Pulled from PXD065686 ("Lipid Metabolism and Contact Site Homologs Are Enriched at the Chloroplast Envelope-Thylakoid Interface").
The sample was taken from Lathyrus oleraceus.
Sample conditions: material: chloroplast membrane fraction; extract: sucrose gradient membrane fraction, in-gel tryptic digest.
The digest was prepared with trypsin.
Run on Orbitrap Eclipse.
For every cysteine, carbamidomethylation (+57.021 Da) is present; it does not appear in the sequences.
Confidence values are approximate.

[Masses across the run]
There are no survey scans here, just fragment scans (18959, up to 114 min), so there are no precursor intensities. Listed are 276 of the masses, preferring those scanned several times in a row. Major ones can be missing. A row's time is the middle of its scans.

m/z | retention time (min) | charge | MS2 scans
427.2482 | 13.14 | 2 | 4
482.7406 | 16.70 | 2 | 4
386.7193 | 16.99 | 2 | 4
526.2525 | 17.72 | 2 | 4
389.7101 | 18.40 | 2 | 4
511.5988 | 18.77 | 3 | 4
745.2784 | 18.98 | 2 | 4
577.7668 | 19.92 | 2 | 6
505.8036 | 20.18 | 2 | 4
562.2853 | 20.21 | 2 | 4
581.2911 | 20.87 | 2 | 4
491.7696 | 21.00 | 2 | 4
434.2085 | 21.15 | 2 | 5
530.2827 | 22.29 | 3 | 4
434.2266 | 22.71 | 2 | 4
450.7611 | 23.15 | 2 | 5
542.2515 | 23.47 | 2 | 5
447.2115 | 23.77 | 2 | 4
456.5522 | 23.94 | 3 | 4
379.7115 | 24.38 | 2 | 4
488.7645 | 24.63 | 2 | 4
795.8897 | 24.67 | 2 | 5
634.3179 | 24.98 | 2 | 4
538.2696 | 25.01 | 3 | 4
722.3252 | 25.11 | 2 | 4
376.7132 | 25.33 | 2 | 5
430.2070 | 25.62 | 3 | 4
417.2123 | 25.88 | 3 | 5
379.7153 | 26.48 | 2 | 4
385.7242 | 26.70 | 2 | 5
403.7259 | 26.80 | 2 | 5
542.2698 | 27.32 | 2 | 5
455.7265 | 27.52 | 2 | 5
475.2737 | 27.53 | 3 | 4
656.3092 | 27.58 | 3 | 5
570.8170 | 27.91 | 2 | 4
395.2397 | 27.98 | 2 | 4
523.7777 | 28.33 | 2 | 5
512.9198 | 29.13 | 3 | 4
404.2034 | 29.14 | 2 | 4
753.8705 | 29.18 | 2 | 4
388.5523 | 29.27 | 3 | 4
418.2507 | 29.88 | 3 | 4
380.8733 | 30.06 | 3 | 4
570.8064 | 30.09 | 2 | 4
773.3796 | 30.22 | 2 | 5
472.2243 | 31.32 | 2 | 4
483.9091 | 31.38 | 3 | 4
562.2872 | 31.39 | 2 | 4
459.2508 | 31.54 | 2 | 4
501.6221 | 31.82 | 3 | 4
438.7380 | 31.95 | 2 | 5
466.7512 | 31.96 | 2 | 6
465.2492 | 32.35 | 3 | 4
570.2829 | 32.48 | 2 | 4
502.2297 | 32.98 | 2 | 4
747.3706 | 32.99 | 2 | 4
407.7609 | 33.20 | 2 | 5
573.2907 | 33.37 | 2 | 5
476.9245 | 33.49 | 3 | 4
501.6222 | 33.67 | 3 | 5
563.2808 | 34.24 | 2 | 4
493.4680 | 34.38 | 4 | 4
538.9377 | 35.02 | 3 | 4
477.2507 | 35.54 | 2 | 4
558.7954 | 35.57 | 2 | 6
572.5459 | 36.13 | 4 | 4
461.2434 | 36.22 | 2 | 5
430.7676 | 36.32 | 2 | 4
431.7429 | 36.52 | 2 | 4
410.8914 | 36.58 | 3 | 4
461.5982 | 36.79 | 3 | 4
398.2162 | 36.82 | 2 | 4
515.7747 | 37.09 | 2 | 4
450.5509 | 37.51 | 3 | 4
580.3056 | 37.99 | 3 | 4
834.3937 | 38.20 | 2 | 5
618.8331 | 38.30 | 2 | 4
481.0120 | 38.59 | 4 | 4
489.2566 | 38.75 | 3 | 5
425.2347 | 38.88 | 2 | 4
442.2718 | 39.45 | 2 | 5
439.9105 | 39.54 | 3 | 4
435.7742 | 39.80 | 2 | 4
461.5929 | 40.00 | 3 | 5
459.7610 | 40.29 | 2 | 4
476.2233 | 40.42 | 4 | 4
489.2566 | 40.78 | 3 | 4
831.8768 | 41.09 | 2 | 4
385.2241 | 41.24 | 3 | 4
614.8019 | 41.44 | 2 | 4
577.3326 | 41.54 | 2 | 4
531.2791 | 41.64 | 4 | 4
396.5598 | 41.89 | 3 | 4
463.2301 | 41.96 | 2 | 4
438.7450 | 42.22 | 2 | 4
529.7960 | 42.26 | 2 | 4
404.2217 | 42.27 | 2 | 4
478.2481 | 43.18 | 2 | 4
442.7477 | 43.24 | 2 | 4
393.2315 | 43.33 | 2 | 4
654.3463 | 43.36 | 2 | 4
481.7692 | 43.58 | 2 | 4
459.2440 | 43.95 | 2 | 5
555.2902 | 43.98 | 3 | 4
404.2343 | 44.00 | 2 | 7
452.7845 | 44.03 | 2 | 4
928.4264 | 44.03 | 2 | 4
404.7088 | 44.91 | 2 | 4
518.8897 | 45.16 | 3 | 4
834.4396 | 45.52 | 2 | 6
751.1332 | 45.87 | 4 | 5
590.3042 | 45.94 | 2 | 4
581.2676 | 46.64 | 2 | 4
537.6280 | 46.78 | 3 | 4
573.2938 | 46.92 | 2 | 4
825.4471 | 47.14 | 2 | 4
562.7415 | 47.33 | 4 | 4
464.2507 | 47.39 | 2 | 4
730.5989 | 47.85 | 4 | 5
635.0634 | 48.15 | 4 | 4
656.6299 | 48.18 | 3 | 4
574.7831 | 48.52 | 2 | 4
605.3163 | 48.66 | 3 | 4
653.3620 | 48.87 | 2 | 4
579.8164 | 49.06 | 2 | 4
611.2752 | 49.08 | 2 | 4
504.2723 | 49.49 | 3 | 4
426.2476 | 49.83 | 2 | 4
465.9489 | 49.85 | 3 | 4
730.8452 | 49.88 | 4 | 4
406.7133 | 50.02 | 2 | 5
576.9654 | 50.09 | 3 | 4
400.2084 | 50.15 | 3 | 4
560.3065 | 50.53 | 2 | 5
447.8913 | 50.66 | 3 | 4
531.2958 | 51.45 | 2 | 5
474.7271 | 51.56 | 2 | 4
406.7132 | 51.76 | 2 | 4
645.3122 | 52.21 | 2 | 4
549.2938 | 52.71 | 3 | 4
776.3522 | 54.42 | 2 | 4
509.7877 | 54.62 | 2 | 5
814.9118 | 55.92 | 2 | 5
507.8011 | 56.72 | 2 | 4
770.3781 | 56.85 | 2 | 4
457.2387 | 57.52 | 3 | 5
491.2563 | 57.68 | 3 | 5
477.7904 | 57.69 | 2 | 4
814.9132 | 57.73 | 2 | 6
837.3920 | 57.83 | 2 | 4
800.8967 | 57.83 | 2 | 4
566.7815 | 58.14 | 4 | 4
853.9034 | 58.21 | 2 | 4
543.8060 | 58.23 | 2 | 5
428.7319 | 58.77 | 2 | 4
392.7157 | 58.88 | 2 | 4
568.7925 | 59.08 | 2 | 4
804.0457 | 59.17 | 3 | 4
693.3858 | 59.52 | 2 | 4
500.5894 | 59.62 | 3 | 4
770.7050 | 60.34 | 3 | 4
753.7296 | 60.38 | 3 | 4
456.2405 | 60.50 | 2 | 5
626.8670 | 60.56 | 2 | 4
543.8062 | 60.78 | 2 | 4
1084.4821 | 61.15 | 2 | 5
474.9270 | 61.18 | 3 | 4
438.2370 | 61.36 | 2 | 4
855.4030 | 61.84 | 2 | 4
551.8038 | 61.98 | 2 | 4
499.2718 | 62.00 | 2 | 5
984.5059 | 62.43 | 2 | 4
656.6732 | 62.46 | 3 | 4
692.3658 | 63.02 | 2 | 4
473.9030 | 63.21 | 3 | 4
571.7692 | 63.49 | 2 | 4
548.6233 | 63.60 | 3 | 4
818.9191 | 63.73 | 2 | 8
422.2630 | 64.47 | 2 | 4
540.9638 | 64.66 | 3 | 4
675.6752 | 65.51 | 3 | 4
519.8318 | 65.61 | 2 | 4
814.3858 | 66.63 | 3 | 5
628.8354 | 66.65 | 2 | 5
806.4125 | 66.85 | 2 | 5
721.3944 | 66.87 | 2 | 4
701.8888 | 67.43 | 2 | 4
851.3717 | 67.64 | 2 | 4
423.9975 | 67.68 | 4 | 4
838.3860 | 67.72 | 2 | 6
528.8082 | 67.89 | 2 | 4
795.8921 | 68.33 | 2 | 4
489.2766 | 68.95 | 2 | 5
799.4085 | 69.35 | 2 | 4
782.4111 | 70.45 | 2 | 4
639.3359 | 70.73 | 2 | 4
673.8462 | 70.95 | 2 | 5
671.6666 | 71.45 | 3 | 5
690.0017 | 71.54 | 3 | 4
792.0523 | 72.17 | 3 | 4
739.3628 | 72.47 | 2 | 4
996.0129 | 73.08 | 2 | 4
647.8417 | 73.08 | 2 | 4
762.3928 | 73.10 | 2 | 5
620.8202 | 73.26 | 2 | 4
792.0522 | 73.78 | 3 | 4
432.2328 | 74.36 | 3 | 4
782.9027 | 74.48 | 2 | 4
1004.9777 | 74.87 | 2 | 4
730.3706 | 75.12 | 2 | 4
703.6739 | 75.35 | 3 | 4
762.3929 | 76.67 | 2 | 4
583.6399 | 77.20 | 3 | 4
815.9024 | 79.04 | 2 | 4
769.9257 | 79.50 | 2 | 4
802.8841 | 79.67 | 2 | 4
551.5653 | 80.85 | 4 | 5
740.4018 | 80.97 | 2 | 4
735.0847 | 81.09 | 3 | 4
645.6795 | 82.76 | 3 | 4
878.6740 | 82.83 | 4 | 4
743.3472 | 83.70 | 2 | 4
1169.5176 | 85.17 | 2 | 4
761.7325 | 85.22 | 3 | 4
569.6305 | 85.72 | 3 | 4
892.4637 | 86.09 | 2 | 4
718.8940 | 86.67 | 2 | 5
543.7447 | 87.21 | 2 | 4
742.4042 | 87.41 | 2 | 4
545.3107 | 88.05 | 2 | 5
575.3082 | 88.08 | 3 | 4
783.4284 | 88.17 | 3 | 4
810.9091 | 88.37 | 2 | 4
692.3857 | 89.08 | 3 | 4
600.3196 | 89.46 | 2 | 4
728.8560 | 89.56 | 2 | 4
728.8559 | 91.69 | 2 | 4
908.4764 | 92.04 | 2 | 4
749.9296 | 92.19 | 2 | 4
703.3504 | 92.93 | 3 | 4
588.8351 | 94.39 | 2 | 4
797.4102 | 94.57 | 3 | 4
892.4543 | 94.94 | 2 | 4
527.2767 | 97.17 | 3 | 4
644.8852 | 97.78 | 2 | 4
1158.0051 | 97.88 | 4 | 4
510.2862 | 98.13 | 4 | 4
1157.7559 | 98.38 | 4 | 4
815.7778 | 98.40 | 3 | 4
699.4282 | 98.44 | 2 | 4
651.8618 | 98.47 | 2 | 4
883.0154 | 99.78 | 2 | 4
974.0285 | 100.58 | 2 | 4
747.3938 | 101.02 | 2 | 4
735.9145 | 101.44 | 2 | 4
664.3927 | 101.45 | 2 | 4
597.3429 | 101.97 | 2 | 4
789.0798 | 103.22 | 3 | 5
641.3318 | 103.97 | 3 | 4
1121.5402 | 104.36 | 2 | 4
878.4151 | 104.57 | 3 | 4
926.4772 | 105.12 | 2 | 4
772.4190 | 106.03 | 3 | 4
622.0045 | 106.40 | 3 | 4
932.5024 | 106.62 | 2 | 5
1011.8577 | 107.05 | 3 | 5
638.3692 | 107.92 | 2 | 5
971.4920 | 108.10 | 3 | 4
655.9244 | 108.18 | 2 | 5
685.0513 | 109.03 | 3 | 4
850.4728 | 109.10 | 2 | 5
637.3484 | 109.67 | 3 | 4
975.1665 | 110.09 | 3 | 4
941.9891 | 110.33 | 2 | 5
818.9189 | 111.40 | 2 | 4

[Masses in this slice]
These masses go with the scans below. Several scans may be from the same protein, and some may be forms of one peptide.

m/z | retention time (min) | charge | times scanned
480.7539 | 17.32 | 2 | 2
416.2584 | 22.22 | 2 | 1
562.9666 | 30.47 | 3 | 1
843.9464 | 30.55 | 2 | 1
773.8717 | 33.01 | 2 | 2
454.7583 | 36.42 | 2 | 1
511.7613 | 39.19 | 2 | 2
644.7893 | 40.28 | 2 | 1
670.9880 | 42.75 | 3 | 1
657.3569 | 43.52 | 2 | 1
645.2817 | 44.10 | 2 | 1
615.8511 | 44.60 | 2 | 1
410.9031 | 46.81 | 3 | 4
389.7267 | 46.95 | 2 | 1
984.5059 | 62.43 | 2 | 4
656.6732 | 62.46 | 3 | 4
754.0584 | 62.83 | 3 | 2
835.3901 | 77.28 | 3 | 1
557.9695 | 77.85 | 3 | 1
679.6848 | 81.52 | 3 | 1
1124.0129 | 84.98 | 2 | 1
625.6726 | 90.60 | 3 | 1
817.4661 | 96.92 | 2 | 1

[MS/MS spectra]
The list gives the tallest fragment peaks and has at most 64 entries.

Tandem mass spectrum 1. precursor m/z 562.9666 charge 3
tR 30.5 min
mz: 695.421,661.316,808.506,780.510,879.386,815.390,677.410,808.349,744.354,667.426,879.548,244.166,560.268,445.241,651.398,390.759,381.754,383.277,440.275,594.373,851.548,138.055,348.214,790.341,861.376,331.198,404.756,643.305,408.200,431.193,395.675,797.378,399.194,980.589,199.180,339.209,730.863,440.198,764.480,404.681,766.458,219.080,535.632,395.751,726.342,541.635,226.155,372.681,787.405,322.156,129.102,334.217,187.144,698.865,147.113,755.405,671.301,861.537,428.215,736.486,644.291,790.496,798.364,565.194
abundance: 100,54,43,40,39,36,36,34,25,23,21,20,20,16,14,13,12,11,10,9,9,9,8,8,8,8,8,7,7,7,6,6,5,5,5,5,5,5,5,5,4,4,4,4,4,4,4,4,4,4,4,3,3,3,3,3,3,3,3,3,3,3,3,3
Identified fragments: 129.102 y1-H2O, 147.113 y1, 199.180 a2, 219.080 int AM(+15.99), 226.155 y2-H2O, 244.166 y2, 322.156 y6-H2O^2, 331.198 y3, 339.209 b7-H2O^2, 348.214 b7^2, 372.681 y7-CH4SO^2, 383.277 b3, 395.675 y7-H2O^2, 395.751 b8-H2O^2, 404.681 y7^2, 404.756 b8^2, 408.200 y8-CH4SO^2, 428.215 y4-NH3, 431.193 y8-H2O^2, 440.198 y8^2, 440.275 b9^2, 445.241 y4, 541.635 p-CH4SO^3, 560.268 y5, 594.373 b6, 643.305 y6-H2O, 644.291 y6-NH3, 661.316 y6, 667.426 a7, 677.410 b7-H2O, 695.421 b7, 698.865 y14-CH4SO^2, 730.863 y14^2, 744.354 y7-CH4SO, 755.405 y15-CH4SO^2, 780.510 a8, 787.405 y15^2, 790.341 y7-H2O, 790.496 b8-H2O, 808.349 y7, 808.506 b8, 815.390 y8-CH4SO, 851.548 a9, 861.376 y8-H2O, 861.537 b9-H2O, 879.386 y8, 879.548 b9
Top hit: LLRPGGTIAM(+15.99)TDNSPK
Confidence: 0.99
From: Methyltransferase domain-containing protein (KIW84_073689, A0A9D4VQQ2)

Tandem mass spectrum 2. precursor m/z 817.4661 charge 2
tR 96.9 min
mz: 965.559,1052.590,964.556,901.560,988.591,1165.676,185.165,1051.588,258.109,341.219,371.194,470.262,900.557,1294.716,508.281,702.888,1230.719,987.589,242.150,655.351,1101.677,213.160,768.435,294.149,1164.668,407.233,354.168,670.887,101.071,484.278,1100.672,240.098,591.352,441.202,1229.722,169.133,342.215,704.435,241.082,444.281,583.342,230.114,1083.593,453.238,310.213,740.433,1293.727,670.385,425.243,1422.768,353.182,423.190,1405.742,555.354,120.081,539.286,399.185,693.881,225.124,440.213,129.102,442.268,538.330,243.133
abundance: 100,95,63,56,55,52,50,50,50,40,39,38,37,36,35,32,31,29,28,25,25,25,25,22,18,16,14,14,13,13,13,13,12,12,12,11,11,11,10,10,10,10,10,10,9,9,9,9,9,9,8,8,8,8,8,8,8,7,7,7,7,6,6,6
Identified fragments: 101.071 imm(Q), 120.081 imm(F), 129.102 y1-H2O, 185.165 a2, 213.160 b2, 294.149 y2, 310.213 int PVL, 341.219 b3, 353.182 int LQE-H2O, 371.194 int LQE, 407.233 y3, 442.268 a4, 444.281 y4-CH4SO, 453.238 b4-NH3, 470.262 b4, 484.278 int LQEL, 508.281 y4, 555.354 a5, 583.342 b5, 591.352 y5-CH4SO, 655.351 y5, 704.435 y6-CH4SO, 768.435 y6, 900.557 y8-CH4SO, 964.556 y8, 987.589 y9-CH4SO, 1051.588 y9, 1100.672 y10-CH4SO, 1164.668 y10, 1229.722 y11-CH4SO
Top hit: VLQELSPVLFTLM(+15.99)K
Confidence: 0.99
From: Methyltransferase domain-containing protein (KIW84_073689, A0A9D4VQQ2)

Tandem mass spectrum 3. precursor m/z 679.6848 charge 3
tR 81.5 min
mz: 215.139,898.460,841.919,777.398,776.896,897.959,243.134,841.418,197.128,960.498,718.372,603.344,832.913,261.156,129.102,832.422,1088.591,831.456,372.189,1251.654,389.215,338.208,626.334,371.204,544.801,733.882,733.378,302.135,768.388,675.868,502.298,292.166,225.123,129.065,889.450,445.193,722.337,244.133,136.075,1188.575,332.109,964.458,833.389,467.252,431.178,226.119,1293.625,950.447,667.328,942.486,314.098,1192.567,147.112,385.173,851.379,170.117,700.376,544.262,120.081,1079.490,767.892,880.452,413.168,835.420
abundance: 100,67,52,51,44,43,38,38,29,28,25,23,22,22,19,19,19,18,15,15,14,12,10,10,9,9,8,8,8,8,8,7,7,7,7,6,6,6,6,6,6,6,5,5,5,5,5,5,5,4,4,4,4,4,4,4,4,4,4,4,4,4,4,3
Identified fragments: 129.102 y1-H2O, 136.075 imm(Y), 147.112 y1, 215.139 a2, 225.123 b2-H2O, 243.134 b2, 261.156 y2, 292.166 int YK, 302.135 int SDV, 314.098 int ESD-H2O, 332.109 int ESD, 338.208 b3-H2O, 371.204 y3-H2O, 372.189 y3-NH3, 389.215 y3, 431.178 int ESDV, 445.193 int LESD, 467.252 b4-H2O, 502.298 y4, 544.801 y9^2, 603.344 y5, 626.334 y10^2, 675.868 y11^2, 718.372 y6, 733.378 y12^2, 733.882 y12^2+i, 767.892 y13-H2O^2, 776.896 y13^2, 777.398 y13^2+i, 831.456 y7, 841.418 y14^2, 841.919 y14^2+i, 889.450 y15-NH3^2, 897.959 y15^2, 898.460 y15^2+i, 942.486 y8-H2O, 960.498 y8, 1088.591 y9, 1188.575 b10-H2O, 1251.654 y10
Top hit: EILESDVYKELDTIQNK
Confidence: 0.99
From: Methyltransferase domain-containing protein (KIW84_073689, A0A9D4VQQ2)

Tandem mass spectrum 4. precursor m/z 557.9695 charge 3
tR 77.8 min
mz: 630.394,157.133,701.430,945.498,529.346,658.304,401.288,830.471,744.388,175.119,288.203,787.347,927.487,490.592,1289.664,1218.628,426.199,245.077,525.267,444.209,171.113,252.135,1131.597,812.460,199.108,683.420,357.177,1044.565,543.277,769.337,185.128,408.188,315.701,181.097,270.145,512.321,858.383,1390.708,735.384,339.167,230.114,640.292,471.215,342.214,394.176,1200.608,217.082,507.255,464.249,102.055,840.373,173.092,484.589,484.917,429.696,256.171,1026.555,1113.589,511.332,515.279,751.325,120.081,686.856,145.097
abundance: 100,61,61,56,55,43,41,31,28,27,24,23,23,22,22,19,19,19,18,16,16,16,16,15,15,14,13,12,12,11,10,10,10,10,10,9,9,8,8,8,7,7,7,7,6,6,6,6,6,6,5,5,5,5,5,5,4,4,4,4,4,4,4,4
Identified fragments: 102.055 imm(E), 145.097 int TA-CO, 157.133 a2, 171.113 int PT-CO, 173.092 int TA, 175.119 y1, 181.097 int PT-H2O, 185.128 b2, 199.108 int PT, 217.082 int DE-CO, 230.114 int TQ, 245.077 int DE, 252.135 int PTA-H2O, 270.145 int PTA, 288.203 y2, 315.701 y5^2, 342.214 y6-H2O^2, 357.177 int PTAS, 401.288 y3, 444.209 int PTASS, 464.249 y8-H2O^2, 511.332 y4-H2O, 512.321 y4-NH3, 529.346 y4, 543.277 int PTASSV, 630.394 y5, 683.420 y6-H2O, 686.856 y13-H2O^2, 701.430 y6, 735.384 y14-H2O^2, 744.388 y14^2, 812.460 y7-H2O, 830.471 y7, 927.487 y8-H2O, 945.498 y8, 1026.555 y9-H2O, 1044.565 y9, 1113.589 y10-H2O, 1131.597 y10, 1200.608 y11-H2O, 1218.628 y11, 1289.664 y12, 1390.708 y13
Top hit: AIPTASSVDEATQILR
Confidence: 0.99
From: Methyltransferase domain-containing protein (KIW84_073689, A0A9D4VQQ2)

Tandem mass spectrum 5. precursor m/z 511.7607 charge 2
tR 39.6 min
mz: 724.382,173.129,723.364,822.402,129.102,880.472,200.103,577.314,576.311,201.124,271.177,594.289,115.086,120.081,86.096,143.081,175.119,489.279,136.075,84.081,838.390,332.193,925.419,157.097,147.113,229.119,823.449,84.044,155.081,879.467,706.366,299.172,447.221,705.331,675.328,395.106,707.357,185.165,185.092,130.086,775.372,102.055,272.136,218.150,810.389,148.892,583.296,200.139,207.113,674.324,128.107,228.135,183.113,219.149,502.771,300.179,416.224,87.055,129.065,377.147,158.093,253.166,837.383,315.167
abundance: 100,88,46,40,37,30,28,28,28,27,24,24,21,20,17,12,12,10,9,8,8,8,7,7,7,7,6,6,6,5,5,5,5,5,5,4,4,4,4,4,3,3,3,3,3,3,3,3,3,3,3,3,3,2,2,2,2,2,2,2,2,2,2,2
Identified fragments: 84.044 imm(E-H2O), 84.081 imm(K-NH3), 86.096 imm(L/I), 87.055 imm(N), 102.055 imm(E), 120.081 imm(F), 129.102 y1-H2O, 130.086 y1-NH3, 147.113 y1, 173.129 a2, 183.113 b2-H2O, 200.139 y2-H2O, 201.124 b2, 218.150 y2, 315.167 y3-NH3, 332.193 y3, 377.147 int FDN, 447.221 y4, 594.289 y5, 822.402 y7
Top hit: SIVEFDNAK
Confidence: 0.99
From: a variant or close relative of RuBisCO large subunit-binding protein subunit alpha, chloroplastic (P08926)
Probably co-isolated: AAGVFSSINR (2+, m/z 511.28): 143.081 b2, 175.119 y1, 200.103 b3, 299.172 b4, 489.279 y4, 576.311 y5, 879.467 y8

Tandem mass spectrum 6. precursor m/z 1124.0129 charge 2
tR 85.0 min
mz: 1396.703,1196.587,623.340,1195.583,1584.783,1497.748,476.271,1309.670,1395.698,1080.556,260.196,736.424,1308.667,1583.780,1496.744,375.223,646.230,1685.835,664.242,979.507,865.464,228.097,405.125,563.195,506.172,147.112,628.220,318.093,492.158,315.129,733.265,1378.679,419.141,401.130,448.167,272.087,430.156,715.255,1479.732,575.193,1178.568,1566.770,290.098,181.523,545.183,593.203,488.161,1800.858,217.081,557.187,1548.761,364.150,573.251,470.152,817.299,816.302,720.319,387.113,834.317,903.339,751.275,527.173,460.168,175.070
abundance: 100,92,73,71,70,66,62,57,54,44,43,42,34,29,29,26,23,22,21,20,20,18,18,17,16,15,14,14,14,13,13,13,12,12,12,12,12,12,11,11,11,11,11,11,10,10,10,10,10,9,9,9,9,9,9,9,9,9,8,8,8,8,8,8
Identified fragments: 147.112 y1, 175.070 int SS, 217.081 int DT, 228.097 b3-H2O, 260.196 y2, 272.087 int SSD-H2O, 290.098 int SSD, 315.129 b4-H2O, 318.093 int SDD, 364.150 int FTD, 375.223 y3, 405.125 int SSDD, 419.141 int SDDT, 430.156 b5-H2O, 448.167 b5, 460.168 int DTNE, 476.271 y4, 545.183 b6-H2O, 563.195 b6, 623.340 y5, 646.230 b7-H2O, 664.242 b7, 733.265 b8-H2O, 736.424 y6, 751.275 b8, 834.317 b9-H2O, 865.464 y7, 979.507 y8, 1080.556 y9, 1195.583 y10, 1196.587 y10+i, 1308.667 y11, 1378.679 y12-NH3, 1395.698 y12, 1479.732 y13-NH3, 1496.744 y13, 1583.780 y14
Top hit: ASSSDDTSTSLDTNELFTDLK
Confidence: 0.99
From: Cyanobacterial aminoacyl-tRNA synthetase CAAD domain-containing protein (KIW84_030197, A0A9D4XMP0)

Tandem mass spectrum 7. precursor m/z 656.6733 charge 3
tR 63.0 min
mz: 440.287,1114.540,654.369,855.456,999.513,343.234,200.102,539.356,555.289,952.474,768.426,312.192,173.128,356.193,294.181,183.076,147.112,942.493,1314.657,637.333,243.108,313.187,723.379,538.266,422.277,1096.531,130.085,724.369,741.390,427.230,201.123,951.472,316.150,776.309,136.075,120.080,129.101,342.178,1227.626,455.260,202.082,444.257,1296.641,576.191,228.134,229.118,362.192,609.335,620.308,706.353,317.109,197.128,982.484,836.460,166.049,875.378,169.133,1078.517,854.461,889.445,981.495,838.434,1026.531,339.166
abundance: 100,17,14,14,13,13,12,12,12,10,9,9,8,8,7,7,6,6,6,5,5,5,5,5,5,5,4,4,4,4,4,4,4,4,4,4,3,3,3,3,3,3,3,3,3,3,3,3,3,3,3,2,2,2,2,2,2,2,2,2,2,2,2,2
Identified fragments: 129.101 y1-H2O, 130.085 y1-NH3, 147.112 y1, 169.133 int VP-CO, 173.128 int SL-CO, 183.076 b2-NH3, 197.128 int VP, 200.102 b2, 201.123 int SL, 202.082 int SN, 228.134 int LN, 229.118 int LD, 243.108 int NQ, 294.181 int VPP, 313.187 b3, 316.150 int SLD, 317.109 int SND, 342.178 int NQV, 343.234 y3, 356.193 int QLN, 422.277 y4-H2O, 427.230 b4, 440.287 y4, 455.260 int LNQV, 538.266 b5-NH3, 539.356 y5, 555.289 b5, 637.333 b6-NH3, 723.379 b7-H2O, 724.369 b7-NH3, 741.390 b7, 768.426 y7, 836.460 b8-H2O, 838.434 y8-NH3, 855.456 y8, 942.493 y9, 952.474 b9-NH3, 981.495 y10-H2O, 982.484 y10-NH3, 999.513 y10, 1026.531 b10, 1096.531 b11-NH3, 1114.540 y11, 1227.626 y12, 1314.657 y13
Top hit: AQLNQVSLDGSSNDVPPVK
Confidence: 0.99
From: Biotin carboxyl carrier protein of acetyl-CoA carboxylase (KIW84_033407, A0A9D5AZX0)

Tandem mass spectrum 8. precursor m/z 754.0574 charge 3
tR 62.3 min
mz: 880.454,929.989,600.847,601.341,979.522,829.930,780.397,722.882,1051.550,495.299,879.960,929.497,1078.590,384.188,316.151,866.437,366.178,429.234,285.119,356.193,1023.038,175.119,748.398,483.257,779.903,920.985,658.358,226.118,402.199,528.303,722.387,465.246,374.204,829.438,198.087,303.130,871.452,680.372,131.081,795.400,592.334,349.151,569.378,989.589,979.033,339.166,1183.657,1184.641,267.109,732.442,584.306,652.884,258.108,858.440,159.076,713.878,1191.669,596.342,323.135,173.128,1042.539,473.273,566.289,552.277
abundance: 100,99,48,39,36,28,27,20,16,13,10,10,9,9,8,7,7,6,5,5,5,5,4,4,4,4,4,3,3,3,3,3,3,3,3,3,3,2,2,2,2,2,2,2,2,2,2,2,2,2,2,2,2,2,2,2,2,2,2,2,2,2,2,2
Identified fragments: 131.081 a2, 159.076 b2, 175.119 y1, 198.087 b3-H2O, 285.119 b4-H2O, 303.130 b4, 316.151 int TVD, 374.204 a5, 384.188 b5-H2O, 402.199 b5, 483.257 b6-H2O, 495.299 y8^2, 569.378 y5, 584.306 b7-H2O, 592.334 y10-H2O^2, 601.341 y10^2, 713.878 y12-H2O^2, 722.882 y12^2, 732.442 y6, 780.397 y13^2, 829.930 y14^2, 871.452 y15-H2O^2, 880.454 y15^2, 920.985 y16-H2O^2, 929.989 y16^2, 979.522 y17^2, 989.589 y8, 1023.038 y18^2, 1042.539 y19-H2O^2, 1051.550 y19^2, 1183.657 y10-H2O, 1184.641 y10-NH3
Top hit: GTGSVVTVDQDPN(+0.98)TRYPVVVR
Confidence: 0.85
Next best: GTGSVVTVDQ(+0.98)DPNTRYPVVVR (0.15)
Localization is not certain.
From: Uncharacterized protein (KIW84_061780, A0A9D4W584)

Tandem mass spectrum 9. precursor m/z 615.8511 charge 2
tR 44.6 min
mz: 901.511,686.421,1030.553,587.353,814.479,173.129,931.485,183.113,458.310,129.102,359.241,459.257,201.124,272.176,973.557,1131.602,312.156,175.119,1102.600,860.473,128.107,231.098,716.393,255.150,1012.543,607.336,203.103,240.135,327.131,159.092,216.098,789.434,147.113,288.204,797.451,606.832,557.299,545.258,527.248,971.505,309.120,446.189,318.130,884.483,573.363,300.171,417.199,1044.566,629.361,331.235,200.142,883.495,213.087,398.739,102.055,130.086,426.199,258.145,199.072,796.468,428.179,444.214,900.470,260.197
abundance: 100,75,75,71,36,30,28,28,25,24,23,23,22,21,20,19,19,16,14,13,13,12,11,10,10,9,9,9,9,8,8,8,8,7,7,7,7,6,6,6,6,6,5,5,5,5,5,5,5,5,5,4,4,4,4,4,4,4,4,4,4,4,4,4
Identified fragments: 102.055 imm(E), 129.102 y1-H2O, 130.086 y1-NH3, 147.113 y1, 240.135 b2-H2O, 258.145 b2, 260.197 y2, 331.235 y3, 573.363 y5, 607.336 p-NH3^2, 789.434 y7, 860.473 y8, 900.470 b8, 971.505 b9, 973.557 y9, 1102.600 y10
Top hit: KELATDIEALK
Confidence: 0.90
From: Cyanobacterial aminoacyl-tRNA synthetase CAAD domain-containing protein (KIW84_030197, A0A9D4XMP0)
Probably co-isolated: VTESQVEVAIR (2+, m/z 615.84): 175.119 y1, 201.124 b2, 288.204 y2, 359.241 y3, 417.199 b4, 458.310 y4, 545.258 b5, 587.353 y5, 686.421 y6, 814.479 y7, 901.511 y8, 1030.553 y9, 1131.602 y10

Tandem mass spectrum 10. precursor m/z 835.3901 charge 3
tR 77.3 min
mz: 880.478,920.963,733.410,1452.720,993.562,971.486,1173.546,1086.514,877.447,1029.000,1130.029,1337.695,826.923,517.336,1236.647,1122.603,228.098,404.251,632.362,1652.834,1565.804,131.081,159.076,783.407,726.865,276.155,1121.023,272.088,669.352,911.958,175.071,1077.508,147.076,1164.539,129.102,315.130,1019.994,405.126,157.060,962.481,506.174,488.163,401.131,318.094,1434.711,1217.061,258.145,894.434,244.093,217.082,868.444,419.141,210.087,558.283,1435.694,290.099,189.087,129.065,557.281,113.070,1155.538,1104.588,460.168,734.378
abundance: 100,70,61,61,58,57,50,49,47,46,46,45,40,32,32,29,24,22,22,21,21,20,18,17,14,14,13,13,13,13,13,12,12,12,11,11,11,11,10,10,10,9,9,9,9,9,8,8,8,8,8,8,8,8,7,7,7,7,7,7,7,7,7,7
Relative to scan 6, the neutral mass is about 257.14 Da heavier. Moved by the same mass: that scan's y1 to 404.251 (y3 here), y2 to 517.336 (y4 here), y3 to 632.362 (y5 here), y4 to 733.410 (y6 here), y5 to 880.478 (y7 here).
Identified fragments: 129.102 y1-H2O, 131.081 a2, 147.076 int SS-CO, 157.060 int SS-H2O, 159.076 b2, 175.071 int SS, 189.087 int TS, 217.082 int DT, 228.098 b3-H2O, 244.093 int NE, 258.145 y2-H2O, 272.088 int SSD-H2O, 276.155 y2, 290.099 int SSD, 315.130 b4-H2O, 318.094 int SDD, 404.251 y3, 405.126 int SSDD, 419.141 int SDDT, 460.168 int DTNE, 517.336 y4, 632.362 y5, 669.352 y11^2, 726.865 y12^2, 733.410 y6, 783.407 y13^2, 826.923 y14^2, 868.444 y15-H2O^2, 877.447 y15^2, 880.478 y7, 911.958 y16-H2O^2, 920.963 y16^2, 962.481 y17-H2O^2, 971.486 y17^2, 993.562 y8, 1019.994 y18-H2O^2, 1029.000 y18^2, 1077.508 y19-H2O^2, 1086.514 y19^2, 1104.588 y9-H2O, 1121.023 y20-H2O^2, 1122.603 y9, 1130.029 y20^2, 1164.539 y21-H2O^2, 1173.546 y21^2, 1217.061 y22^2, 1236.647 y10, 1337.695 y11, 1434.711 y12-H2O, 1435.694 y12-NH3, 1452.720 y12, 1565.804 y13, 1652.834 y14
Top hit: ASSSDDTSTSLDTNELFTDLKEK
Confidence: 0.99
From: Cyanobacterial aminoacyl-tRNA synthetase CAAD domain-containing protein (KIW84_030197, A0A9D4XMP0)

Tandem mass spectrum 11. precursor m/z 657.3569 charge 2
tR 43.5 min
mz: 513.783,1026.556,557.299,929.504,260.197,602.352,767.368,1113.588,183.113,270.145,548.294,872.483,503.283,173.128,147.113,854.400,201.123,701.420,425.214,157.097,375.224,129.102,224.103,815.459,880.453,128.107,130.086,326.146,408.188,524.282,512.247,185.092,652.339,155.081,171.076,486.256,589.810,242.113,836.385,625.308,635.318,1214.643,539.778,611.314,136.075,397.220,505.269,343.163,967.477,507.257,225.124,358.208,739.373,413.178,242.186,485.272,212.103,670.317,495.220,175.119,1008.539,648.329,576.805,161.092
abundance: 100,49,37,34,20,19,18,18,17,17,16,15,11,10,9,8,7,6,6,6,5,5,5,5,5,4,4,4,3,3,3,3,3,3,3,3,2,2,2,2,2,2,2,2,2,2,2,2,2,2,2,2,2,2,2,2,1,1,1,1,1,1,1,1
Identified fragments: 129.102 y1-H2O, 130.086 y1-NH3, 147.113 y1, 155.081 int PG, 157.097 int SP-CO, 173.128 a2, 183.113 b2-H2O, 185.092 int SP, 201.123 b2, 212.103 int PGG, 224.103 int SPG-H2O, 242.113 int SPG, 242.186 y2-H2O, 260.197 y2, 270.145 b3-H2O, 326.146 int PGGN, 343.163 int VQD, 375.224 y3, 425.214 int PGGNV, 485.272 y4-H2O, 486.256 y4-NH3, 503.283 y4, 505.269 y10-NH3^2, 513.783 y10^2, 524.282 int PGGNVV, 548.294 y11-H2O^2, 557.299 y11^2, 602.352 y5, 701.420 y6, 815.459 y7, 872.483 y8, 929.504 y9, 1008.539 y10-H2O, 1026.556 y10, 1113.588 y11, 1214.643 y12
Top hit: VTSPGGNVVQDIK
Confidence: 0.99
From: GOLD domain-containing protein (KIW84_065528, A0A9D4WEX0)

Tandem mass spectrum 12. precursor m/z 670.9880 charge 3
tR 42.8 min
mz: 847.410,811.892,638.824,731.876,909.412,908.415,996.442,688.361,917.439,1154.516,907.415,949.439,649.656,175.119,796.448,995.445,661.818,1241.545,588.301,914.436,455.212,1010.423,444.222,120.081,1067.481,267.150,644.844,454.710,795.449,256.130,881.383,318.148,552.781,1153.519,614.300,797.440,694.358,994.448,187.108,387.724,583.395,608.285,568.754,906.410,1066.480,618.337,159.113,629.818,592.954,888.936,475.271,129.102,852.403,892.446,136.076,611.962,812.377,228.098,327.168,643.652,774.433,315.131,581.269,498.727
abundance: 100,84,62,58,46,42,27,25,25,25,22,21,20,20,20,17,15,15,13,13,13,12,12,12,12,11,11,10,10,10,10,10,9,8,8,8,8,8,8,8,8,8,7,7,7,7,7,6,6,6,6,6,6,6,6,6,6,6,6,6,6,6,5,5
Identified fragments: 120.081 imm(F), 175.119 y1, 318.148 b3, 387.724 y6^2, 444.222 int PQFA, 552.781 y9^2, 588.301 y10^2, 618.337 y5, 644.844 y11^2, 649.656 p-CH4SO^3, 688.361 y12^2, 731.876 y13^2, 774.433 y6, 811.892 y14^2, 847.410 y15^2, 917.439 y17-CH4SO^2, 949.439 y17^2
Top hit: LGM(+15.99)ACSSLASQDRPQFAR
Confidence: 0.99
From: CRAL-TRIO domain-containing protein (KIW84_075952, A0A9D4VV54)

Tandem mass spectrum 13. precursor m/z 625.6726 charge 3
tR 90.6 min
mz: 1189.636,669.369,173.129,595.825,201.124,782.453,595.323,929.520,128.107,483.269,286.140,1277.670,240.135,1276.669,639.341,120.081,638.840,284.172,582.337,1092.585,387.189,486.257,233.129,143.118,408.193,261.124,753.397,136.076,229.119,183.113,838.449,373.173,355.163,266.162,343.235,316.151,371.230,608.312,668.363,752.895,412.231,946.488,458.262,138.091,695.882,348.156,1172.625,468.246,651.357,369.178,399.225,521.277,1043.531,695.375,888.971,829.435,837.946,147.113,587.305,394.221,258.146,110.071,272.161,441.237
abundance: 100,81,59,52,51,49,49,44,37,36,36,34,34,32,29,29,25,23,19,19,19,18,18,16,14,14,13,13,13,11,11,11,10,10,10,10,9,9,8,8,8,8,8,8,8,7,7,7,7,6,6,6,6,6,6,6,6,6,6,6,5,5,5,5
Identified fragments: 110.071 imm(H), 120.081 imm(F), 136.076 imm(Y), 147.113 y1, 173.129 a2, 183.113 b2-H2O, 201.124 b2, 229.119 int LD, 233.129 int PY-CO, 240.135 b3-H2O, 258.146 b3, 261.124 int PY, 266.162 y2-H2O, 272.161 int TGL, 284.172 y2, 286.140 int GLD, 316.151 int DLS, 343.235 a4, 348.156 int SPY, 371.230 b4, 387.189 int TGLD, 394.221 y3-H2O, 399.225 int GLDL, 408.193 int PYF, 412.231 y3, 458.262 a5, 468.246 b5-H2O, 483.269 y4, 486.257 b5, 521.277 int PYFL, 582.337 y5, 595.323 y10^2, 595.825 y10^2+i, 608.312 int PYFLS, 638.840 y11^2, 639.341 y11^2+i, 651.357 y6-H2O, 668.363 b7-H2O, 669.369 y6, 695.375 y12^2, 695.882 y12^2+i, 752.895 y13^2, 753.397 y13^2+i, 782.453 y7, 829.435 y15-NH3^2, 837.946 y15^2, 838.449 y15^2+i, 929.520 y8, 946.488 b9, 1092.585 y9, 1189.636 y10, 1276.669 y11, 1277.670 y11+i
Top hit: VTGLDLSPYFLSVAQHK
Confidence: 0.99
From: Methyltransferase domain-containing protein (KIW84_073689, A0A9D4VQQ2)

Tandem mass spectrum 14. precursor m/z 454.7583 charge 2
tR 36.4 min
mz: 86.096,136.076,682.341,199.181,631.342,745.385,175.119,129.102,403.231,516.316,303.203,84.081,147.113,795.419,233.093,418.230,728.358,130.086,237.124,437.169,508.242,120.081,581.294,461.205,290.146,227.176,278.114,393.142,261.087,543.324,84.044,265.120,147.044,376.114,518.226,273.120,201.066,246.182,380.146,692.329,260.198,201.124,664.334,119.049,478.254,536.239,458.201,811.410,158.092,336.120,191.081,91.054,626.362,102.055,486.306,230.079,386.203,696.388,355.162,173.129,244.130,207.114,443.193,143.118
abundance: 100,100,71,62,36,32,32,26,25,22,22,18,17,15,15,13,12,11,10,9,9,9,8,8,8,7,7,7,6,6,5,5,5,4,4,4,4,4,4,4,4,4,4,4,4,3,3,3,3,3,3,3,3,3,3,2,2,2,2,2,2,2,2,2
Identified fragments: 84.081 imm(K-NH3), 86.096 imm(L/I), 129.102 y1-H2O, 130.086 y1-NH3, 136.076 imm(Y), 147.113 y1, 199.181 a2, 227.176 b2, 237.124 int TY-CO, 246.182 y2, 265.120 int TY, 303.203 y3, 336.120 int YDG, 380.146 int TYD, 418.230 y4, 437.169 int TYDG, 581.294 y5, 664.334 y6-H2O, 682.341 y6, 795.419 y7
Top hit: LITYDGVK
Confidence: 0.99
From: Aminomethyltransferase folate-binding domain-containing protein (KIW84_071604, A0A9D4VJ71)

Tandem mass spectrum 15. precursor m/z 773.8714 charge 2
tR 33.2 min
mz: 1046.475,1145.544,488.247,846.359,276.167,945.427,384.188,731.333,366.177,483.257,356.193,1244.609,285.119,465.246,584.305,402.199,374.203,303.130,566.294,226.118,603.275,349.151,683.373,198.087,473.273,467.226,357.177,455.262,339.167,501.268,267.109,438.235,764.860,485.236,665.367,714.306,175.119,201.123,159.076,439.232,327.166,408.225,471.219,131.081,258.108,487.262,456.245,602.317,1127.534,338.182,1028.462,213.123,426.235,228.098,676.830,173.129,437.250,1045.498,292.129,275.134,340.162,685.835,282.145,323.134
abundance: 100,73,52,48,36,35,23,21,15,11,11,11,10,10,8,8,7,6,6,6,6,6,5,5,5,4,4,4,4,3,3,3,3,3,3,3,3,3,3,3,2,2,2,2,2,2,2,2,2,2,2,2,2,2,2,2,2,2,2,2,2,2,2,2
Compared with scan 8, the neutral mass is about 713.42 Da lighter. Recurring here: that scan's b2, b4, b5 and y1. Shifted by that mass: that scan's y8 to 276.167 (y2 here).
Identified fragments: 131.081 a2, 159.076 b2, 173.129 int VT-CO, 175.119 y1, 198.087 b3-H2O, 201.123 int VT, 275.134 a4, 276.167 y2, 285.119 b4-H2O, 303.130 b4, 374.203 a5, 384.188 b5-H2O, 402.199 b5, 471.219 y4-NH3, 473.273 a6, 483.257 b6-H2O, 488.247 y4, 501.268 b6, 584.305 b7-H2O, 602.317 b7, 603.275 y5, 683.373 b8-H2O, 685.835 y13-H2O^2, 714.306 y6-NH3, 731.333 y6, 764.860 p-H2O^2, 846.359 y7, 945.427 y8, 1028.462 y9-H2O, 1046.475 y9, 1127.534 y10-H2O, 1145.544 y10, 1244.609 y11
Top hit: GTGSVVTVDQDPN(+0.98)TR
Confidence: 0.99
From: Uncharacterized protein (KIW84_061780, A0A9D4W584)

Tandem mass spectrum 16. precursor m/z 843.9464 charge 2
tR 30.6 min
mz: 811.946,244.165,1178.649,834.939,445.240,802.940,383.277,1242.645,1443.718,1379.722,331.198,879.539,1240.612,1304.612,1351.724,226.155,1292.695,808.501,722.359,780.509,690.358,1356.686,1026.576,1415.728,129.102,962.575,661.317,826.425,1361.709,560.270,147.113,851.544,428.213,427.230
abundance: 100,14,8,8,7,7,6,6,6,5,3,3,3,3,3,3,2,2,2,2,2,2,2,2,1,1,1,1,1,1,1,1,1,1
Same neutral mass as scan 1, in a different charge state and at about the same time. The peaks in common include scan 1's b8, b9, y1, y2, y3, y4, y5 and y6.
Identified fragments: 129.102 y1-H2O, 147.113 y1, 226.155 y2-H2O, 244.165 y2, 331.198 y3, 383.277 b3, 427.230 y4-H2O, 428.213 y4-NH3, 445.240 y4, 560.270 y5, 661.317 y6, 722.359 b14^2, 780.509 a8, 808.501 b8, 811.946 p-CH4SO^2, 834.939 p-H2O^2, 851.544 a9, 879.539 b9, 962.575 b10-CH4SO, 1026.576 b10, 1178.649 b12-CH4SO, 1240.612 y13-CH4SO, 1242.645 b12, 1292.695 b13-CH4SO, 1304.612 y13, 1356.686 b13, 1379.722 b14-CH4SO, 1415.728 a14, 1443.718 b14
Top hit: LLRPGGTIAM(+15.99)TDNSPK
Confidence: 0.99
From: Methyltransferase domain-containing protein (KIW84_073689, A0A9D4VQQ2)

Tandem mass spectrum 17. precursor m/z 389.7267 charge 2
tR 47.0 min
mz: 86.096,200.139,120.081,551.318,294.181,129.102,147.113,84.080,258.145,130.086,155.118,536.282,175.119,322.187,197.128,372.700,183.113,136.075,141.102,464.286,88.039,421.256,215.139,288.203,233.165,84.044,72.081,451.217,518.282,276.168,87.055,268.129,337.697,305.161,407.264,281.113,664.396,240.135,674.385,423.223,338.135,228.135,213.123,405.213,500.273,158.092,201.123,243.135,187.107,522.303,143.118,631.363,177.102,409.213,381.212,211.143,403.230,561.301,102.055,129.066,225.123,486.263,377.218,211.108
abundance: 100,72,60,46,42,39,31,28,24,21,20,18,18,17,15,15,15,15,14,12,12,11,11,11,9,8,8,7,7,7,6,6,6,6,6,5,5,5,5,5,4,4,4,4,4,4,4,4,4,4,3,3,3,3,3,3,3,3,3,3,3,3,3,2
Identified fragments: 84.080 imm(K-NH3), 86.096 imm(L/I), 87.055 a1, 120.081 imm(F), 129.102 y1-H2O, 130.086 y1-NH3, 147.113 y1, 183.113 int IS-H2O, 200.139 a2, 201.123 int IS, 211.108 b2-NH3, 228.135 b2, 240.135 int ISG-H2O, 258.145 int ISG, 276.168 y2-H2O, 294.181 y2, 381.212 p-NH3^2, 405.213 int SGLF, 407.264 y3, 464.286 y4, 551.318 y5, 664.396 y6
Top hit: NISGLFK
Confidence: 0.99
From: Glutamyl-tRNA reductase (KIW84_050602, A0A9D5ACL3)

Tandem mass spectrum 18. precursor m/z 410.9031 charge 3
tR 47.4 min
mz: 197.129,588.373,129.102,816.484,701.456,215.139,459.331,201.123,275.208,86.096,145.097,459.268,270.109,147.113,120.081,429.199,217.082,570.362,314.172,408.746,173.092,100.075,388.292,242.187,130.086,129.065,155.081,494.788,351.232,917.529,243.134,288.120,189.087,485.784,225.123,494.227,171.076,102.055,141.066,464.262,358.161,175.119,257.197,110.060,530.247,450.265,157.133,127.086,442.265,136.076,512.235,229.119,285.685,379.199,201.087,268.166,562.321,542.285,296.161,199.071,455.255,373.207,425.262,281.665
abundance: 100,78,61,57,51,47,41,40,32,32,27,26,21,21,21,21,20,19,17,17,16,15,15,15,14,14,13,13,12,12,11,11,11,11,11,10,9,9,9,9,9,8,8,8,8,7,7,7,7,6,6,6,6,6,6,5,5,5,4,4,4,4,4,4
Identified fragments: 86.096 imm(L/I), 102.055 a1, 129.102 y1-H2O, 130.086 y1-NH3, 145.097 int AT-CO, 147.113 y1, 155.081 int AT-H2O, 173.092 int AT, 189.087 int TD-CO, 199.071 int TD-H2O, 201.087 int EA, 201.123 int DI-CO, 215.139 a2, 217.082 int TD, 225.123 b2-H2O, 229.119 int DI, 242.187 int LK, 243.134 b2, 257.197 y2-H2O, 270.109 int ATD-H2O, 275.208 y2, 285.685 y5-H2O^2, 288.120 int ATD, 296.161 b3-H2O, 314.172 b3, 351.232 y6^2, 358.161 int DIE, 388.292 y3, 408.746 y7^2, 429.199 int DIEA, 442.265 int EALK, 450.265 y8-H2O^2, 459.268 y8^2, 459.331 y4, 485.784 y9-H2O^2, 494.788 y9^2, 512.235 b5-H2O, 530.247 b5, 570.362 y5-H2O, 588.373 y5, 701.456 y6, 816.484 y7, 917.529 y8
Top hit: ELATDIEALKK
Confidence: 0.99
From: Cyanobacterial aminoacyl-tRNA synthetase CAAD domain-containing protein (KIW84_030197, A0A9D4XMP0)

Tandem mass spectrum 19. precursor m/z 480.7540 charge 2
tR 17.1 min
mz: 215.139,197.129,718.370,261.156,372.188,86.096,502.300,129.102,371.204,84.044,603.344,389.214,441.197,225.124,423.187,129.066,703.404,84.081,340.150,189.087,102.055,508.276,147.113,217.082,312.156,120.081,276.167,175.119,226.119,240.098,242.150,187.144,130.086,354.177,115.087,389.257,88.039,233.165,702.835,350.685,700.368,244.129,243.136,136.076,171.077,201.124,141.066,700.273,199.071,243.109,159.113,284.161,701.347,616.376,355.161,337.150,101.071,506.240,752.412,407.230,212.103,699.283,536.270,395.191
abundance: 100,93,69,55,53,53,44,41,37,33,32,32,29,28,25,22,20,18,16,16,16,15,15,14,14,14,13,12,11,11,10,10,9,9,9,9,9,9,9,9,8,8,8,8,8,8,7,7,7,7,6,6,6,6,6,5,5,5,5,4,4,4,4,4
Against scan 3, this peptide measures about 1076.54 Da lighter. The peaks in common include scan 3's b2, y1, y2, y3, y4, y5 and y6.
Identified fragments: 84.044 imm(E-H2O), 84.081 imm(K-NH3), 86.096 imm(L/I), 88.039 imm(D), 101.071 imm(Q), 102.055 a1, 129.102 y1-H2O, 130.086 y1-NH3, 147.113 y1, 189.087 int DT-CO, 199.071 int DT-H2O, 215.139 a2, 217.082 int DT, 225.124 b2-H2O, 242.150 int IQ, 243.109 int QN, 243.136 b2, 244.129 y2-NH3, 261.156 y2, 340.150 b3-H2O, 350.685 y6-H2O^2, 371.204 y3-H2O, 372.188 y3-NH3, 389.214 y3, 407.230 y7-H2O^2, 441.197 b4-H2O, 502.300 y4, 603.344 y5, 700.368 y6-H2O, 701.347 y6-NH3, 718.370 y6
Top hit: ELDTIQNK
Confidence: 0.99
From: Methyltransferase domain-containing protein (KIW84_073689, A0A9D4VQQ2)

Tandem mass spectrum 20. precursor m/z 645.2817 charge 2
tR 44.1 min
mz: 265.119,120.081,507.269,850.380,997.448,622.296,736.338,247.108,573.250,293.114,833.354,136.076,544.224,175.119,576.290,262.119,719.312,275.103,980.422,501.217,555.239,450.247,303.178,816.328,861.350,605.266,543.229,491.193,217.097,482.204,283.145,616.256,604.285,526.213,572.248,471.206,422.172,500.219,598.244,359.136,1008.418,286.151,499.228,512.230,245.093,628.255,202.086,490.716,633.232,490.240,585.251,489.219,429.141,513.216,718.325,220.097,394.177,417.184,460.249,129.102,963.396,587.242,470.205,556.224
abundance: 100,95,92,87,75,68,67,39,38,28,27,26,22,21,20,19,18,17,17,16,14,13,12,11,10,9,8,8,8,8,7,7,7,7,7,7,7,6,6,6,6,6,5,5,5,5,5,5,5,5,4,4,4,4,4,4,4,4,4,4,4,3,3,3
Identified fragments: 120.081 imm(F), 136.076 imm(Y), 175.119 y1, 262.119 int FN, 265.119 a2, 275.103 b2-H2O, 286.151 y2-NH3, 293.114 b2, 303.178 y2, 417.184 y7-NH3^2, 422.172 b3-H2O, 450.247 y3, 490.240 y4-NH3, 490.716 y8-NH3^2, 499.228 y8^2, 507.269 y4, 572.248 y9-NH3^2, 605.266 y5-NH3, 622.296 y5, 719.312 y6-NH3, 736.338 y6, 833.354 y7-NH3, 850.380 y7, 980.422 y8-NH3, 997.448 y8
Top hit: EYFNNN(+0.98)GFQR
Confidence: 0.99
From: Magnesium-protoporphyrin IX methyltransferase C-terminal domain-containing protein (KIW84_071032, A0A9D4VH96)

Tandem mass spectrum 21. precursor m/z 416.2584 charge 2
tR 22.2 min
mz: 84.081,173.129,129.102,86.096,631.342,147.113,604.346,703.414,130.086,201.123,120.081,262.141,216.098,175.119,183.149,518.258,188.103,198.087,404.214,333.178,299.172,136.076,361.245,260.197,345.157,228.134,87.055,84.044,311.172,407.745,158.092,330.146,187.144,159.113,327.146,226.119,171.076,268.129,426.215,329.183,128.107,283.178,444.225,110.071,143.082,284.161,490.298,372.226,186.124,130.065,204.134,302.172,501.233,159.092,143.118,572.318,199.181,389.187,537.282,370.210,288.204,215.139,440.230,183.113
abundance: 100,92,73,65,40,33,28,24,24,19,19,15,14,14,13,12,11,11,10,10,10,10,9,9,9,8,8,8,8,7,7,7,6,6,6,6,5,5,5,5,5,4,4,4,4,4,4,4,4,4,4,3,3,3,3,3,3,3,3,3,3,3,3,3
Identified fragments: 84.081 imm(K-NH3), 86.096 imm(L/I), 129.102 y1-H2O, 130.086 y1-NH3, 147.113 y1, 159.092 imm(W), 260.197 y2, 327.146 int GWT-H2O, 345.157 int GWT, 361.245 y3, 407.745 p-NH3^2, 444.225 int VGWT, 572.318 b5, 604.346 y5, 703.414 y6
Top hit: KVGWTIK
Confidence: 0.99
From: Magnesium-protoporphyrin IX methyltransferase C-terminal domain-containing protein (KIW84_071032, A0A9D4VH96)

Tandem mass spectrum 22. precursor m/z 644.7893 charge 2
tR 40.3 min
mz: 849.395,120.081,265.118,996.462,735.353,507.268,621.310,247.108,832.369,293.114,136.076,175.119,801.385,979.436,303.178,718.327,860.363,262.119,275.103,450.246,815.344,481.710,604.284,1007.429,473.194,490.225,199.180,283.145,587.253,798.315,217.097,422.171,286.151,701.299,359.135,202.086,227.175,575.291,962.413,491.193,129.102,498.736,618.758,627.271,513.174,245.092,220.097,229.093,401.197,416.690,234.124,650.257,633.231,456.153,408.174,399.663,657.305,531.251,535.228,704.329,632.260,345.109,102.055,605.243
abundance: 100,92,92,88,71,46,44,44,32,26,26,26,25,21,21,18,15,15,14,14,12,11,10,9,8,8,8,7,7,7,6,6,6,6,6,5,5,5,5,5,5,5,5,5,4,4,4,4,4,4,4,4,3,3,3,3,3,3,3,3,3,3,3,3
Compared with scan 20, the neutral mass is about 0.98 Da lighter. Recurring here: that scan's b2, y1, y2, y3 and y4. Shifted by that mass, divided by the ion's charge: scan 20's y5 to 621.310, y6 to 735.353, y7 to 849.395, y8 to 996.462, y8^2 to 498.736.
Identified fragments: 102.055 a1, 120.081 imm(F), 136.076 imm(Y), 175.119 y1, 229.093 int NN, 234.124 int FN-CO, 262.119 int FN, 265.118 a2, 275.103 b2-H2O, 286.151 y2-NH3, 293.114 b2, 303.178 y2, 416.690 y7-NH3^2, 422.171 b3-H2O, 450.246 y3, 490.225 y8-NH3^2, 498.736 y8^2, 507.268 y4, 604.284 y5-NH3, 621.310 y5, 650.257 b5-H2O, 718.327 y6-NH3, 735.353 y6, 832.369 y7-NH3, 849.395 y7, 979.436 y8-NH3, 996.462 y8
Top hit: EYFNNNGFQR
Confidence: 0.99
From: Magnesium-protoporphyrin IX methyltransferase C-terminal domain-containing protein (KIW84_071032, A0A9D4VH96)

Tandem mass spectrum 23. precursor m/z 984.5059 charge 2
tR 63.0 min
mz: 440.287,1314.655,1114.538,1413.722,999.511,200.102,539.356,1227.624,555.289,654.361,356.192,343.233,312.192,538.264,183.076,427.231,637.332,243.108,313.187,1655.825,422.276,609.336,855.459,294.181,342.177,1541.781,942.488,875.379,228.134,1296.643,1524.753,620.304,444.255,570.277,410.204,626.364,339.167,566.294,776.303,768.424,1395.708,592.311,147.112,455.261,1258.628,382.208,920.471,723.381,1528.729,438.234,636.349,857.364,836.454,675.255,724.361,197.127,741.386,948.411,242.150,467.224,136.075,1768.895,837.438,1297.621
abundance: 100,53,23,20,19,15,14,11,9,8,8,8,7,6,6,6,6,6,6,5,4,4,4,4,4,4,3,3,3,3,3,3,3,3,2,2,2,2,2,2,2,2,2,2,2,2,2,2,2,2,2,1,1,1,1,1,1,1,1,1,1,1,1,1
The same neutral mass as scan 7, in a different charge state and at about the same time. Recurring here: that scan's y5, y7, y8, y9, y10, y11, y12 and y13.
Identified fragments: 147.112 y1, 183.076 b2-NH3, 197.127 int VP, 200.102 b2, 228.134 int LN, 242.150 int QL, 243.108 int NQ, 294.181 int VPP, 313.187 b3, 342.177 int NQV, 343.233 y3, 356.192 int QLN, 410.204 b4-NH3, 422.276 y4-H2O, 427.231 b4, 440.287 y4, 455.261 int LNQV, 538.264 b5-NH3, 539.356 y5, 555.289 b5, 626.364 a6, 636.349 b6-H2O, 637.332 b6-NH3, 654.361 b6, 723.381 b7-H2O, 724.361 b7-NH3, 741.386 b7, 768.424 y7, 836.454 b8-H2O, 837.438 b8-NH3, 855.459 y8, 942.488 y9, 999.511 y10, 1114.538 y11, 1227.624 y12, 1314.655 y13, 1395.708 y14-H2O, 1413.722 y14, 1524.753 y15-NH3, 1528.729 b15, 1541.781 y15, 1655.825 y16, 1768.895 y17
Top hit: AQLNQVSLDGSSNDVPPVK
Confidence: 0.99
From: Biotin carboxyl carrier protein of acetyl-CoA carboxylase (KIW84_033407, A0A9D5AZX0)

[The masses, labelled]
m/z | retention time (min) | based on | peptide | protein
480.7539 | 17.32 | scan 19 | ELDTIQNK | Methyltransferase domain-containing protein (A0A9D4VQQ2)
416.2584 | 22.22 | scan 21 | KVGWTIK | Magnesium-protoporphyrin IX methyltransferase C-terminal domain-containing protein (A0A9D4VH96)
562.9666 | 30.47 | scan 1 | LLRPGGTIAM(+15.99)TDNSPK | Methyltransferase domain-containing protein (A0A9D4VQQ2)
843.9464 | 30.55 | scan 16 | LLRPGGTIAM(+15.99)TDNSPK | Methyltransferase domain-containing protein (A0A9D4VQQ2)
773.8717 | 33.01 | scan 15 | GTGSVVTVDQDPN(+0.98)TR | Uncharacterized protein (A0A9D4W584)
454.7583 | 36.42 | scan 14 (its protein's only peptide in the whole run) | LITYDGVK | Aminomethyltransferase folate-binding domain-containing protein (A0A9D4VJ71) (rests on one peptide)
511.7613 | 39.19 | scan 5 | SIVEFDNAK | a variant or close relative of RuBisCO large subunit-binding protein subunit alpha, chloroplastic (P08926)
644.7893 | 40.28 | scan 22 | EYFNNNGFQR | Magnesium-protoporphyrin IX methyltransferase C-terminal domain-containing protein (A0A9D4VH96)
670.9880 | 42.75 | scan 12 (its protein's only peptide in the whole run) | LGM(+15.99)ACSSLASQDRPQFAR | CRAL-TRIO domain-containing protein (A0A9D4VV54) (rests on one peptide)
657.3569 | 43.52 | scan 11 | VTSPGGNVVQDIK | GOLD domain-containing protein (A0A9D4WEX0)
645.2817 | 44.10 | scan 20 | EYFNNN(+0.98)GFQR | Magnesium-protoporphyrin IX methyltransferase C-terminal domain-containing protein (A0A9D4VH96)
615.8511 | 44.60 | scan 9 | KELATDIEALK | Cyanobacterial aminoacyl-tRNA synthetase CAAD domain-containing protein (A0A9D4XMP0)
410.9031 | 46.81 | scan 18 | ELATDIEALKK | Cyanobacterial aminoacyl-tRNA synthetase CAAD domain-containing protein (A0A9D4XMP0)
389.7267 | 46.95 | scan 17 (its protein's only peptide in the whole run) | NISGLFK | Glutamyl-tRNA reductase (A0A9D5ACL3) (rests on one peptide)
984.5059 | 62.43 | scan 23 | AQLNQVSLDGSSNDVPPVK | Biotin carboxyl carrier protein of acetyl-CoA carboxylase (A0A9D5AZX0)
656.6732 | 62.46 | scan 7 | AQLNQVSLDGSSNDVPPVK | Biotin carboxyl carrier protein of acetyl-CoA carboxylase (A0A9D5AZX0)
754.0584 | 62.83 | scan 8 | GTGSVVTVDQDPN(+0.98)TRYPVVVR (site uncertain) | Uncharacterized protein (A0A9D4W584)
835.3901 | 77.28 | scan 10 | ASSSDDTSTSLDTNELFTDLKEK | Cyanobacterial aminoacyl-tRNA synthetase CAAD domain-containing protein (A0A9D4XMP0)
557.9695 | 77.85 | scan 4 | AIPTASSVDEATQILR | Methyltransferase domain-containing protein (A0A9D4VQQ2)
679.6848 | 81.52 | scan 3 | EILESDVYKELDTIQNK | Methyltransferase domain-containing protein (A0A9D4VQQ2)
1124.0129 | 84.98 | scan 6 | ASSSDDTSTSLDTNELFTDLK | Cyanobacterial aminoacyl-tRNA synthetase CAAD domain-containing protein (A0A9D4XMP0)
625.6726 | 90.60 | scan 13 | VTGLDLSPYFLSVAQHK | Methyltransferase domain-containing protein (A0A9D4VQQ2)
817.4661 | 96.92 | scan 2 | VLQELSPVLFTLM(+15.99)K | Methyltransferase domain-containing protein (A0A9D4VQQ2)

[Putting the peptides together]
- Scans 1, 2, 3, 4, 13, 16 and 19: 6 peptides of Methyltransferase domain-containing protein (KIW84_073689, A0A9D4VQQ2). These scans cover residues 109-125, 164-179, 225-241, 296-311 and 314-327 of its 371 residues.
- Scans 6, 9, 10 and 18: 4 peptides of Cyanobacterial aminoacyl-tRNA synthetase CAAD domain-containing protein (KIW84_030197, A0A9D4XMP0). These scans cover residues 105-127 and 191-202 of its 208 residues.
- Scans 8 and 15: 2 peptides of Uncharacterized protein (KIW84_061780, A0A9D4W584). These scans cover residues 101-121 of its 144 residues.
- Scans 20, 21 and 22: 2 peptides of Magnesium-protoporphyrin IX methyltransferase C-terminal domain-containing protein (KIW84_071032, A0A9D4VH96). These scans cover residues 102-111 and 293-299 of its 319 residues.